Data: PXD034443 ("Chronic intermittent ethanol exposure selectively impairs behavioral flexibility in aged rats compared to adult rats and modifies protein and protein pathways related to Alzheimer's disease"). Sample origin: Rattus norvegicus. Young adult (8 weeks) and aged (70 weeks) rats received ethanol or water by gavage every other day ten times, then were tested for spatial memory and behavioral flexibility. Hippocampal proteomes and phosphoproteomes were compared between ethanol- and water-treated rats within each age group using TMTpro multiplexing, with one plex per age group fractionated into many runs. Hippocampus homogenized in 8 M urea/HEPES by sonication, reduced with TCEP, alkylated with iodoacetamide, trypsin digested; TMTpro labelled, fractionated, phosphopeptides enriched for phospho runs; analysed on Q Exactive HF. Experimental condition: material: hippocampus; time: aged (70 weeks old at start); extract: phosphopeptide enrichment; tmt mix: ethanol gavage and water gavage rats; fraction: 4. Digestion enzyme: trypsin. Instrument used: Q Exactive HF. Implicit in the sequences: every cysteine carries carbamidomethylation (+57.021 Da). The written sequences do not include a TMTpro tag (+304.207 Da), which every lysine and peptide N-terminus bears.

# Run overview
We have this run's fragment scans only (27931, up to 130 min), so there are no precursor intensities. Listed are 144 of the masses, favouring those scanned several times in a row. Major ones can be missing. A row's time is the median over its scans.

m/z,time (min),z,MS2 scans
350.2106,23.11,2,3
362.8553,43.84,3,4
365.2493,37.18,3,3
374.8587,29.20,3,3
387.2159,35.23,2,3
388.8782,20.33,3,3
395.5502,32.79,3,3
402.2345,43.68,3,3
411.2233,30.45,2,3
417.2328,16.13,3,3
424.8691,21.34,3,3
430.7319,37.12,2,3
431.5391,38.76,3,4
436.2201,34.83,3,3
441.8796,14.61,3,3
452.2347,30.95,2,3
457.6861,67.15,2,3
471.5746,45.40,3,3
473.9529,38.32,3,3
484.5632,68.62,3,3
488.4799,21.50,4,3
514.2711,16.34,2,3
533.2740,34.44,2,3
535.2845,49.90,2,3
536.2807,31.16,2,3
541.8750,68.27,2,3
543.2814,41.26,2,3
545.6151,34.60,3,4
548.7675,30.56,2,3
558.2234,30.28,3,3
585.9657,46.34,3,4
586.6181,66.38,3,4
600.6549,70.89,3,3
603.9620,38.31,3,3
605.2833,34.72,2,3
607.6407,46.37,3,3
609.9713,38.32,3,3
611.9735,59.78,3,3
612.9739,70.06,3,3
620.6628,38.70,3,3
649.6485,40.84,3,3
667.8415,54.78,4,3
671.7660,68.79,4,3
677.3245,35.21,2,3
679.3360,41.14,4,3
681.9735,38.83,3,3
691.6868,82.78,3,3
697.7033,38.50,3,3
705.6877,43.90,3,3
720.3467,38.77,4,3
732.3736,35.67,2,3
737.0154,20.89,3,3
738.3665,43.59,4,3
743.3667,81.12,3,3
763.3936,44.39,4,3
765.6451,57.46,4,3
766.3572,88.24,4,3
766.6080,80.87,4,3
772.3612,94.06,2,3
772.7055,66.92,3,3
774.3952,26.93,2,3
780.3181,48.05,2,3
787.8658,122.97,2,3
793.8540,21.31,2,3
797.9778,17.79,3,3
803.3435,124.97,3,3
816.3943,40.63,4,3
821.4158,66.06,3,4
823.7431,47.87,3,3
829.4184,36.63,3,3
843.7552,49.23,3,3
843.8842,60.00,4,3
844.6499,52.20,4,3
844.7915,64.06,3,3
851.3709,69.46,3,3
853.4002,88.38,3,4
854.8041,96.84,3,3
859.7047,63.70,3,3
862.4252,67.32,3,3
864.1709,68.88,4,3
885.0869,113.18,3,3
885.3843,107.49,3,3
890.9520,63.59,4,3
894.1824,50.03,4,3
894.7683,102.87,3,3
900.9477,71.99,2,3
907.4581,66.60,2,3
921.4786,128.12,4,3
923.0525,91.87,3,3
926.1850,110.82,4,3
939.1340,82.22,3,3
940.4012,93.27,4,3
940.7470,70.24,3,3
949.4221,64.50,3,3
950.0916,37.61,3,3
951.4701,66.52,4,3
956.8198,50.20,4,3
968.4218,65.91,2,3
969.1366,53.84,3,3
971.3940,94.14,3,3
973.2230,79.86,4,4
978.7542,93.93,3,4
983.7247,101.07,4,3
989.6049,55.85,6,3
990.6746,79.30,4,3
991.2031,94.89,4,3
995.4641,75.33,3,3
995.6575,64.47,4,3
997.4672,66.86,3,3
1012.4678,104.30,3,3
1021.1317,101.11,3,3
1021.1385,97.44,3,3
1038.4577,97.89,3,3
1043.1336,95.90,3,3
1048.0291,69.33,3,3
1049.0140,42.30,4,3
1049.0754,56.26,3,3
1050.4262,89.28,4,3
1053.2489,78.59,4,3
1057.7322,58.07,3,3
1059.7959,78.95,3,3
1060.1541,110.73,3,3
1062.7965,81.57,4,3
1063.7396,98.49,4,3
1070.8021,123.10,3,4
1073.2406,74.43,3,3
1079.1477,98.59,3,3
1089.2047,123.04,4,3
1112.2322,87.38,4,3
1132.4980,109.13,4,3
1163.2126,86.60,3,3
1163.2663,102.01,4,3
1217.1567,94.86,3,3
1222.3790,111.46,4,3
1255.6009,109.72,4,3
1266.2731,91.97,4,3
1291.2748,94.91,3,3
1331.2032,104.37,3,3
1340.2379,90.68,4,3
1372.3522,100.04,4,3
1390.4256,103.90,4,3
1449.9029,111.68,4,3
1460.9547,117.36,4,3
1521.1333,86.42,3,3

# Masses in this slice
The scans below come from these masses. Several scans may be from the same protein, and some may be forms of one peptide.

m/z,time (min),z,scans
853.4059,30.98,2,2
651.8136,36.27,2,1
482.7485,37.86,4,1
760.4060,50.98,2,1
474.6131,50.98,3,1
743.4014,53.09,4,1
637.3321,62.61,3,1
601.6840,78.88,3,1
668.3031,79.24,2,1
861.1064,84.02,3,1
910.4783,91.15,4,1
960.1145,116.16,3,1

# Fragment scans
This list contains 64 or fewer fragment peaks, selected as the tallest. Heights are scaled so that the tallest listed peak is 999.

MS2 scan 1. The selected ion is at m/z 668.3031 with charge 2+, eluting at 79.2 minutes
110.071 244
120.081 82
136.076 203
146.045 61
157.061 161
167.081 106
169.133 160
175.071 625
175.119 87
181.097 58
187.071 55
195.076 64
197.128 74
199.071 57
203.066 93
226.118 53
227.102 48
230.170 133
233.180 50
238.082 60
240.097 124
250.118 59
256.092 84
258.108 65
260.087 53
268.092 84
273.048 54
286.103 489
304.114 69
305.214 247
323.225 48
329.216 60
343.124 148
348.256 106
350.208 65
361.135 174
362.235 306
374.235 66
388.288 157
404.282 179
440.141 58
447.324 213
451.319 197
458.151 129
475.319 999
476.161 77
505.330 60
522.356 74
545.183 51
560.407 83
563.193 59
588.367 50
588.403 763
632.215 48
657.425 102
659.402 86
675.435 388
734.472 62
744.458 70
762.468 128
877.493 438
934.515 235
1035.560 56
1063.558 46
ID: GIISSDGES[+79.9663]S
P(correct): 65%
Other possibilities: GIISSDGESS[+79.9663], 35%
These differ only in where the modification sits.
Source protein: HIRA interacting protein 3 (Hirip3, E9PSX7)
Peak labels (best match):
- 175.07: y_2-H3PO4+
- 187.07: int. GE
- 203.07: int. SD
- 260.09: int. SDG
- 273.05: y_2+
- 304.11: y_3-H3PO4+
- 305.21: intact tag
- 361.14: y_4-H3PO4+
- 362.24: b_1+
- 447.32: a_2+
- 475.32: b_2+
- 476.16: y_5-H3PO4+
- 560.41: a_3+
- 563.19: y_6-H3PO4+
- 588.40: b_3+
- 657.43: b_4-H2O+
- 675.44: b_4+
- 734.47: a_5+
- 744.46: b_5-H2O+
- 762.47: b_5+
- 877.49: b_6+
- 934.52: b_7+
- 1035.56: a_8+
- 1063.56: b_8+

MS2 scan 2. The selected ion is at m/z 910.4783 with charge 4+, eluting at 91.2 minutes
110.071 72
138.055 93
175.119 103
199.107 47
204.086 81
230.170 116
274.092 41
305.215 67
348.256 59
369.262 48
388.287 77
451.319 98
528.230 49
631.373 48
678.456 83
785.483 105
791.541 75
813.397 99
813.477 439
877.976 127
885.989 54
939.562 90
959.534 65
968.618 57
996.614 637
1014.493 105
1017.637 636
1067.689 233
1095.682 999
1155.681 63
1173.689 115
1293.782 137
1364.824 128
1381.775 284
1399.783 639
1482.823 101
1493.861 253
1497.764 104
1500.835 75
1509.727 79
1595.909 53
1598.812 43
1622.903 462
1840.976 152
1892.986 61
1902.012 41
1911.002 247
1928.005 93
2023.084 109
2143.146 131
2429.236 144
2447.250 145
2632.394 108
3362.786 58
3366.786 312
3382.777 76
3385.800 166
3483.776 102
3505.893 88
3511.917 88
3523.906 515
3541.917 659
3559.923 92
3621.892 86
ID: KMQVPTAEEMSSLTPESS[+79.9663]PELAKR
P(correct): 85%
Other possibilities: KMQVPTAEEMSSLTPES[+79.9663]SPELAKR, 15%
These differ only in where the modification sits.
Source protein: Serine/threonine-protein kinase BRSK1 (Brsk1, B2DD29)
Peak labels (best match):
- 175.12: y_1+
- 199.11: int. PT
- 305.22: intact tag
- 369.26: b_1++
- 528.23: int. PTAEE
- 678.46: y_3+
- 791.54: y_4+
- 885.99: p-H3PO4++++
- 968.62: a_3+
- 996.61: b_3+
- 1017.64: y_6+
- 1067.69: a_4+
- 1095.68: b_4+
- 1173.69: y_8-H3PO4+
- 1293.78: b_6+
- 1364.82: b_7+
- 1399.78: y_10-H3PO4+
- 1493.86: b_8+
- 1497.76: y_10+
- 1500.84: y_11-H3PO4+
- 1598.81: y_11+
- 1622.90: b_9+
- 1840.98: b_11+
- 1928.01: b_12+
- 2023.08: b_13-H2O+
- 3366.79: b_23-H3PO4+

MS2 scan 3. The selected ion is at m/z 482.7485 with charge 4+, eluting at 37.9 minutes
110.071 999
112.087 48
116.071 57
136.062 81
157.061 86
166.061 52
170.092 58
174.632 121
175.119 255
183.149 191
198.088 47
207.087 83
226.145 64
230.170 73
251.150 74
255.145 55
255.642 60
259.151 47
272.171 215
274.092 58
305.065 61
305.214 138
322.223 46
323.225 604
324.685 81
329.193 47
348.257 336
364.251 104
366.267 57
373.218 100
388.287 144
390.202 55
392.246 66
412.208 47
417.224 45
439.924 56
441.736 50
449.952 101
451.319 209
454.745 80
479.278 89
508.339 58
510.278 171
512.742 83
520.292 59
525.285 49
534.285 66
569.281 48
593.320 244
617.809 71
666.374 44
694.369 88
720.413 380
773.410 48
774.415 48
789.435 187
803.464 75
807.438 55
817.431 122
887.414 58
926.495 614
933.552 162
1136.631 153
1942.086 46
ID: SSGGTPLHS[+79.9663]PLHTPR
P(correct): 99%
Source protein: Serine/threonine-protein kinase BRSK1 (Brsk1, B2DD29)
Peak labels:
- 110.07: imm H
- 112.09: imm R-NH3
- 175.12: y_1+
- 251.15: int. LH
- 255.15: y_2-NH3+
- 255.64: y_4++
- 272.17: y_2+
- 305.07: int. HS[+79.9663]
- 305.21: intact tag
- 364.25: a_1+
- 373.22: y_3+
- 392.25: b_1+
- 412.21: y_10+++
- 479.28: b_2+
- 510.28: y_4+
- 512.74: y_8++
- 520.29: y_9-H3PO4++
- 569.28: y_9++
- 593.32: b_4+
- 617.81: y_10++
- 666.37: a_5+
- 694.37: b_5+
- 720.41: y_6+
- 773.41: b_6-H2O+
- 774.42: b_6-H2O+ 13C
- 789.44: y_7-H3PO4+
- 887.41: y_7+
- 926.50: y_8-H3PO4+
- 1136.63: y_10-H3PO4+

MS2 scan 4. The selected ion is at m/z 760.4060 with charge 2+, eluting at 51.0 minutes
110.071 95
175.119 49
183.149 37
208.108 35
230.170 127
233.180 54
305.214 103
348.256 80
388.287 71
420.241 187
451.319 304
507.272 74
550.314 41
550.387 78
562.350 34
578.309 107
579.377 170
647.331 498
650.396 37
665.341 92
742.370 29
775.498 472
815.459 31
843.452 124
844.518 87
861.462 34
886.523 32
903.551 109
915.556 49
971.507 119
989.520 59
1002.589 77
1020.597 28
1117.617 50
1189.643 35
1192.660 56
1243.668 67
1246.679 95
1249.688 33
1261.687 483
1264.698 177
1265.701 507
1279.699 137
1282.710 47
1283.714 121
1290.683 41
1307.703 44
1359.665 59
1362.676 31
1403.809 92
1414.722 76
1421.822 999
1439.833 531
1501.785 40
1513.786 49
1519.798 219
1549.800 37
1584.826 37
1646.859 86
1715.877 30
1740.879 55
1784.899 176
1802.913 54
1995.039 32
ID: DSAS[+79.9663]PVQK
P(correct): 99%
Source protein: Treacle ribosome biogenesis factor 1 (Tcof1, D4A206)
Peak labels:
- 305.21: intact tag
- 420.24: b_1+
- 451.32: y_1+
- 507.27: b_2+
- 550.31: a_3+
- 562.35: y_2-NH3+
- 578.31: b_3+
- 579.38: y_2+
- 647.33: b_4-H3PO4+
- 775.50: y_4+
- 843.45: b_6-H3PO4+
- 844.52: y_5-H3PO4+
- 915.56: y_6-H3PO4+
- 971.51: b_7-H3PO4+
- 1002.59: y_7-H3PO4+
- 1519.80: p+

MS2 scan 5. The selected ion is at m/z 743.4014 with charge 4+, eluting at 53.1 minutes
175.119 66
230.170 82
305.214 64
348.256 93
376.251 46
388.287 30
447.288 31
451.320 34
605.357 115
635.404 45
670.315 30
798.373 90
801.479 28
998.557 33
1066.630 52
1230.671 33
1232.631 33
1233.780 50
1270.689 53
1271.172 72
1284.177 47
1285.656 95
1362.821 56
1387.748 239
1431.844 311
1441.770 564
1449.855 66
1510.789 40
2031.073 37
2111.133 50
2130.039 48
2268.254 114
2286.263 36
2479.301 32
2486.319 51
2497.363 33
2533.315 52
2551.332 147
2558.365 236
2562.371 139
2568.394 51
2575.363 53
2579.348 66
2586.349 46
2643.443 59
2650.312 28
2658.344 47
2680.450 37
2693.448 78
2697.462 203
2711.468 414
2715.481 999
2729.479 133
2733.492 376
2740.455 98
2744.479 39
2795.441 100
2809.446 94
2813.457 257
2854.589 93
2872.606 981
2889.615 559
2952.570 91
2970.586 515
ID: AASAPVKES[+79.9663]PNKGAYSGTSR
P(correct): 99%
Source protein: Treacle ribosome biogenesis factor 1 (Tcof1, D4A206)
Peak labels:
- 175.12: y_1+
- 305.21: intact tag
- 348.26: a_1+
- 376.25: b_1+
- 447.29: b_2+
- 605.36: b_4+
- 670.32: y_6+
- 798.37: y_8+
- 801.48: b_6+
- 1066.63: b_13-H3PO4++
- 1230.67: y_9+
- 1233.78: b_7+
- 1362.82: b_8+
- 1431.84: b_9-H3PO4+
- 1441.77: y_11+
- 1510.79: y_12-H3PO4+
- 2268.25: y_16-H3PO4+
- 2497.36: y_19-H3PO4+
- 2970.59: p+

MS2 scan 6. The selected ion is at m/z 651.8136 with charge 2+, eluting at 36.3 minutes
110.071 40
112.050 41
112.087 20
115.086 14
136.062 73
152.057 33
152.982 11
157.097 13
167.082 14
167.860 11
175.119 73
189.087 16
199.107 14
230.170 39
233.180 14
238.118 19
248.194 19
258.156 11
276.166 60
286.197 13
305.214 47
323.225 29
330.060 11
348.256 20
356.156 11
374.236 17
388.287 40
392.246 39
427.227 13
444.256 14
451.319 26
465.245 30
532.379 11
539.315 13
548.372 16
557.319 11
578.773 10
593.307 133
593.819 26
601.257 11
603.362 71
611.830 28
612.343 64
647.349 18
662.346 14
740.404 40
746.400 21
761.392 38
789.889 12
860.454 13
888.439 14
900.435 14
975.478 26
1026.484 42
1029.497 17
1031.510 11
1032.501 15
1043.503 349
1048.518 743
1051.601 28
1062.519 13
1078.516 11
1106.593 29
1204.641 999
ID: CQPAVS[+79.9663]TR
P(correct): 70%
Other possibilities: CQPAVST[+79.9663]R, 20%
These differ only in where the modification sits.
Source protein: Family with sequence similarity 114, member A2 (Fam114a2, A0ABK0LAK6)
Peak labels (best match):
- 112.09: imm R-NH3
- 175.12: y_1+
- 258.16: y_2-H2O+
- 276.17: y_2+
- 305.21: intact tag
- 444.26: y_4-H3PO4+
- 465.25: b_1+
- 593.31: b_2+
- 612.34: y_6-H3PO4+
- 740.40: y_7-H3PO4+
- 761.39: b_4+
- 860.45: b_5+

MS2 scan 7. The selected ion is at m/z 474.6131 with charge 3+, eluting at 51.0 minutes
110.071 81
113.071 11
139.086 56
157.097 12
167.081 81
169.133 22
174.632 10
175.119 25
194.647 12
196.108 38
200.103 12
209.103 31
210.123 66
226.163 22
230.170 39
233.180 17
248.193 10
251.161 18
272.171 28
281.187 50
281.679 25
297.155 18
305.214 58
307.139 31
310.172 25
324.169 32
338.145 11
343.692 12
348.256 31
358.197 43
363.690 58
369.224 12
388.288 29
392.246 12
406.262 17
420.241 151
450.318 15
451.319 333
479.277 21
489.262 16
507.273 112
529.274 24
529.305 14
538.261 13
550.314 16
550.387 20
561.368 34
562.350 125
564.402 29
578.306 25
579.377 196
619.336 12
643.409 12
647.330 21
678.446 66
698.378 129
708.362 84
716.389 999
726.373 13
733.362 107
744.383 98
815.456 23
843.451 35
Against scan 4, this peptide measures about 97.98 Da lighter. The peaks in common include scan 4's b_1+, b_2+, b_3+, y_1+ and y_2+.
ID: DSAS[-18.0106]PVQK
P(correct): 90%
Source protein: Treacle ribosome biogenesis factor 1 (Tcof1, D4A206)
Peak labels:
- 226.16: y_1++
- 281.68: y_2-NH3++
- 305.21: intact tag
- 392.25: a_1+
- 420.24: b_1+
- 451.32: y_1+
- 479.28: a_2+
- 489.26: b_2-H2O+
- 507.27: b_2+
- 550.31: a_3+
- 561.37: y_2-H2O+
- 562.35: y_2-NH3+
- 578.31: b_3+
- 579.38: y_2+
- 619.34: a_4+
- 647.33: b_4+
- 678.45: y_3+
- 716.39: a_5+
- 726.37: b_5-H2O+
- 744.38: b_5+
- 815.46: a_6+
- 843.45: b_6+

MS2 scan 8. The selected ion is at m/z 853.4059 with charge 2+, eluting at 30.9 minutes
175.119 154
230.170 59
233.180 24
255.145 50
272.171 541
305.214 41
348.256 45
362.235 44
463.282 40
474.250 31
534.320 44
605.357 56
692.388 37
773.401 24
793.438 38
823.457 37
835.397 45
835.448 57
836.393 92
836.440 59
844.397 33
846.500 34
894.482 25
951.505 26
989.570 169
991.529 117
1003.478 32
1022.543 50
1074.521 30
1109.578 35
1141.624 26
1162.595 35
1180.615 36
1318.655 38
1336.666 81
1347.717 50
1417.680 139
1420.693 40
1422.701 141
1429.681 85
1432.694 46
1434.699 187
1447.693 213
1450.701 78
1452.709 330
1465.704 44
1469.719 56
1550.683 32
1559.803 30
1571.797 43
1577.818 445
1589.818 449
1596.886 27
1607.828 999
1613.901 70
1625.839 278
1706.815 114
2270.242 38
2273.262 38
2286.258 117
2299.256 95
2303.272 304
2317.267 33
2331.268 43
ID: GTAASTTGASASS[+79.9663]PR
P(correct): 95%
Source protein: Treacle ribosome biogenesis factor 1 (Tcof1, D4A206)
Peak labels:
- 175.12: y_1+
- 255.15: y_2-NH3+
- 272.17: y_2+
- 305.21: intact tag
- 362.24: b_1+
- 463.28: b_2+
- 534.32: b_3+
- 605.36: b_4+
- 692.39: b_5+
- 793.44: b_6+
- 844.40: p-H2O++
- 894.48: b_7+
- 951.51: b_8+
- 1003.48: y_11-H3PO4+
- 1022.54: b_9+
- 1074.52: y_12-H3PO4+
- 1109.58: b_10+
- 1162.60: b_11-H2O+
- 1180.62: b_11+
- 1336.67: b_13-H3PO4+

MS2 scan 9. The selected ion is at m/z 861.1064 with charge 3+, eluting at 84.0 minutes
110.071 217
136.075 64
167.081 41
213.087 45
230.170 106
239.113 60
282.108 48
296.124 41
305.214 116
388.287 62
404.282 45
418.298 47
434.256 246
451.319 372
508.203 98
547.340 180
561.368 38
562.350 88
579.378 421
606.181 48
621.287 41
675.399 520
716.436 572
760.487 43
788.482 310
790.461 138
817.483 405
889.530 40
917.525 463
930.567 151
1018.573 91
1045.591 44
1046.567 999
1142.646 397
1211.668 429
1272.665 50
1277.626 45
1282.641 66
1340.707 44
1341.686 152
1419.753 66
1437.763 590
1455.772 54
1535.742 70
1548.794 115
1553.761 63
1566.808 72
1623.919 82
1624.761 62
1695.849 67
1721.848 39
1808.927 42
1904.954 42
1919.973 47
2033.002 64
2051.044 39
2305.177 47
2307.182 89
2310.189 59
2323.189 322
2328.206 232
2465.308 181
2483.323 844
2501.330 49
ID: ELQLEEPES[+79.9663]PDITHQK
P(correct): 99%
Source protein: Trafficking kinesin protein 1 (Trak1, A0A8I6AI05)
Peak labels:
- 110.07: imm H
- 213.09: int. PD
- 239.11: int. TH
- 305.21: intact tag
- 434.26: b_1+
- 451.32: y_1+
- 547.34: b_2+
- 561.37: y_2-H2O+
- 562.35: y_2-NH3+
- 579.38: y_2+
- 606.18: int. PES[+79.9663]PD
- 675.40: b_3+
- 716.44: y_3+
- 760.49: a_4+
- 788.48: b_4+
- 817.48: y_4+
- 889.53: a_5+
- 917.53: b_5+
- 930.57: y_5+
- 1018.57: a_6+
- 1045.59: y_6+
- 1046.57: b_6+
- 1142.65: y_7+
- 1211.67: y_8-H3PO4+
- 1272.67: b_8+
- 1340.71: y_9-H3PO4+
- 1341.69: b_9-H3PO4+
- 1437.76: y_10-H3PO4+
- 1535.74: y_10+
- 1553.76: b_11-H3PO4+
- 1566.81: y_11-H3PO4+
- 1695.85: y_12-H3PO4+
- 1808.93: y_13-H3PO4+
- 1904.95: b_14-H3PO4+
- 2033.00: b_15-H3PO4+

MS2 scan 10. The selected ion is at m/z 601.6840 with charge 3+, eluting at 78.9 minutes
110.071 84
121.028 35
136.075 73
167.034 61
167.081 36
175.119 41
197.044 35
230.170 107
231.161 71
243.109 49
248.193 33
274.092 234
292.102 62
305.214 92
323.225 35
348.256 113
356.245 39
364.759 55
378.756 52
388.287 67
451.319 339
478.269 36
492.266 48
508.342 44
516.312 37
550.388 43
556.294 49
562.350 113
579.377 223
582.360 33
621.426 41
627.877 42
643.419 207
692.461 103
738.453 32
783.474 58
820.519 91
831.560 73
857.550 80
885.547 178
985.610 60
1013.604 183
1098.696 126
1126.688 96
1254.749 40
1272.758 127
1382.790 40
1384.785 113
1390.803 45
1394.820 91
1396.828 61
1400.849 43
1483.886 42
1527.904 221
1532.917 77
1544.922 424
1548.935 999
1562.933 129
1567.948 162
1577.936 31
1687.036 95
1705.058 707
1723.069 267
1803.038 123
ID: RLS[+79.9663]LEQIQK
P(correct): 99%
Source protein: Serine/threonine-protein kinase BRSK1 (Brsk1, B2DD29)
Peak labels:
- 231.16: b_1++
- 305.21: intact tag
- 378.76: b_4-H3PO4++
- 451.32: y_1+
- 492.27: b_5++
- 556.29: b_6++
- 562.35: y_2-NH3+
- 579.38: y_2+
- 627.88: b_8-H3PO4++
- 643.42: b_3-H3PO4+
- 692.46: y_3+
- 820.52: y_4+
- 885.55: b_5-H3PO4+
- 1013.60: b_6-H3PO4+
- 1126.69: b_7-H3PO4+
- 1254.75: b_8-H3PO4+
- 1803.04: p+

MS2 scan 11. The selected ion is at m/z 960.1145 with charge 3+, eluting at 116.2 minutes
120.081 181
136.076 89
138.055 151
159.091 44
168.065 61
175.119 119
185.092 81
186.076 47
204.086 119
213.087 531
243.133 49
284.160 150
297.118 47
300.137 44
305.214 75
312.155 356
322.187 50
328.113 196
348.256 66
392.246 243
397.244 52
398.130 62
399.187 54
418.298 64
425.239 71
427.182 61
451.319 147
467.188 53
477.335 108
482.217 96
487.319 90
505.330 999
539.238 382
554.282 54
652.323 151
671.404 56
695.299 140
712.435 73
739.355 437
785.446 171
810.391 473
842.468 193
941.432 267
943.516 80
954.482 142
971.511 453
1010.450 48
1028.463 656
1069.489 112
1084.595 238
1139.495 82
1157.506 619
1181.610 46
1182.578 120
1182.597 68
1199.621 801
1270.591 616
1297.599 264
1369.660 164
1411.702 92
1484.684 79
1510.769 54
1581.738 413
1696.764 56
ID: SLPS[+79.9663]NGELDPDVLESMASLGCFR
P(correct): 99%
Source protein: Serine/threonine-protein kinase BRSK1 (Brsk1, B2DD29)
Peak labels:
- 120.08: imm F
- 175.12: y_1+
- 185.09: int. DP-CO
- 213.09: int. DP
- 243.13: int. EL
- 305.21: intact tag
- 312.16: int. PDV
- 322.19: y_2+
- 328.11: int. DPD
- 392.25: b_1+
- 425.24: int. PDVL
- 427.18: int. DPDV
- 477.34: a_2+
- 482.22: y_3+
- 487.32: b_2-H2O+
- 505.33: b_2+
- 539.24: y_4+
- 554.28: int. PDVLE
- 652.32: y_5+
- 671.40: b_4-H3PO4+
- 739.36: y_6+
- 785.45: b_5-H3PO4+
- 810.39: y_7+
- 842.47: b_6-H3PO4+
- 941.43: y_8+
- 971.51: b_7-H3PO4+
- 1010.45: y_9-H2O+
- 1028.46: y_9+
- 1069.49: b_7+
- 1084.60: b_8-H3PO4+
- 1139.50: y_10-H2O+
- 1157.51: y_10+
- 1182.58: b_8+
- 1199.62: b_9-H3PO4+
- 1270.59: y_11+
- 1297.60: b_9+
- 1369.66: y_12+
- 1411.70: b_11-H3PO4+
- 1484.68: y_13+
- 1510.77: b_12-H3PO4+
- 1581.74: y_14+
- 1696.76: y_15+

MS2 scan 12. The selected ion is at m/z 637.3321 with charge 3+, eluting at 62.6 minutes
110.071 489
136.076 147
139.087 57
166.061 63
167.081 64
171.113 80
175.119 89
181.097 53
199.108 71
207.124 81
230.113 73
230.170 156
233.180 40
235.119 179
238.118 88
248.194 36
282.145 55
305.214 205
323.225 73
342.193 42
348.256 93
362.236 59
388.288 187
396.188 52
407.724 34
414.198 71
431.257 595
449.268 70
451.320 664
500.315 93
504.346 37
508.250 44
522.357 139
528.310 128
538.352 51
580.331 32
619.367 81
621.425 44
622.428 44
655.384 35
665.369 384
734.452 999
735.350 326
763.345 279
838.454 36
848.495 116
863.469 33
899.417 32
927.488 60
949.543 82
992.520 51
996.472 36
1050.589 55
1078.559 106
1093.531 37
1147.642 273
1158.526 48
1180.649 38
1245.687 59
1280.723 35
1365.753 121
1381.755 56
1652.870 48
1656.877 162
ID: GS[+79.9663]PHPTTNPWK
P(correct): 99%
Source protein: Ubiquitin carboxyl-terminal hydrolase 30 (Usp30, D3ZPG5)
Peak labels:
- 110.07: imm H
- 171.11: int. PT-CO
- 181.10: int. PT-H2O
- 199.11: int. PT
- 207.12: int. PH-CO
- 235.12: int. PH
- 305.21: intact tag
- 362.24: b_1+
- 414.20: int. PTTN
- 431.26: b_2-H3PO4+
- 451.32: y_1+
- 528.31: b_3-H3PO4+
- 665.37: b_4-H3PO4+
- 734.45: y_3+
- 735.35: a_4+
- 763.35: b_4+
- 848.50: y_4+
- 863.47: b_6-H3PO4+
- 949.54: y_5+
- 1050.59: y_6+
- 1078.56: b_8-H3PO4+
- 1147.64: y_7+
- 1158.53: b_8-H2O+
- 1381.76: y_9+

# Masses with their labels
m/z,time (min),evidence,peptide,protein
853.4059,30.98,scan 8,GTAASTTGASASS[+79.9663]PR,Tcof1
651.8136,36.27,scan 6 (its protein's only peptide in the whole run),CQPAVS[+79.9663]TR (site uncertain),Fam114a2 (rests on one peptide)
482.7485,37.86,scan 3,SSGGTPLHS[+79.9663]PLHTPR,Brsk1
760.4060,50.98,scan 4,DSAS[+79.9663]PVQK,Tcof1
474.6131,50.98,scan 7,DSAS[-18.0106]PVQK,Tcof1
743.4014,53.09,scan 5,AASAPVKES[+79.9663]PNKGAYSGTSR,Tcof1
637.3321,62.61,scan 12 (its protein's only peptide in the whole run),GS[+79.9663]PHPTTNPWK,Usp30 (rests on one peptide)
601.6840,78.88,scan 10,RLS[+79.9663]LEQIQK,Brsk1
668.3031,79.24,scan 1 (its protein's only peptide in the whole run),GIISSDGES[+79.9663]S (site uncertain),Hirip3 (rests on one peptide)
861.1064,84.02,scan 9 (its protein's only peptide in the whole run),ELQLEEPES[+79.9663]PDITHQK,Trak1 (rests on one peptide)
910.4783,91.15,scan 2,KMQVPTAEEMSSLTPESS[+79.9663]PELAKR (site uncertain),Brsk1
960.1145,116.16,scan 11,SLPS[+79.9663]NGELDPDVLESMASLGCFR,Brsk1

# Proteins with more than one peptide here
- Scans 2, 3, 10 and 11: 4 peptides of Serine/threonine-protein kinase BRSK1 (Brsk1, B2DD29). These scans cover residues 273-281, 308-330, 511-525 and 570-593 of its 778 residues.
- Scans 4, 5, 7 and 8: 3 peptides of Treacle ribosome biogenesis factor 1 (Tcof1, D4A206). These scans cover residues 556-570, 784-803 and 1337-1344 of its 1357 residues.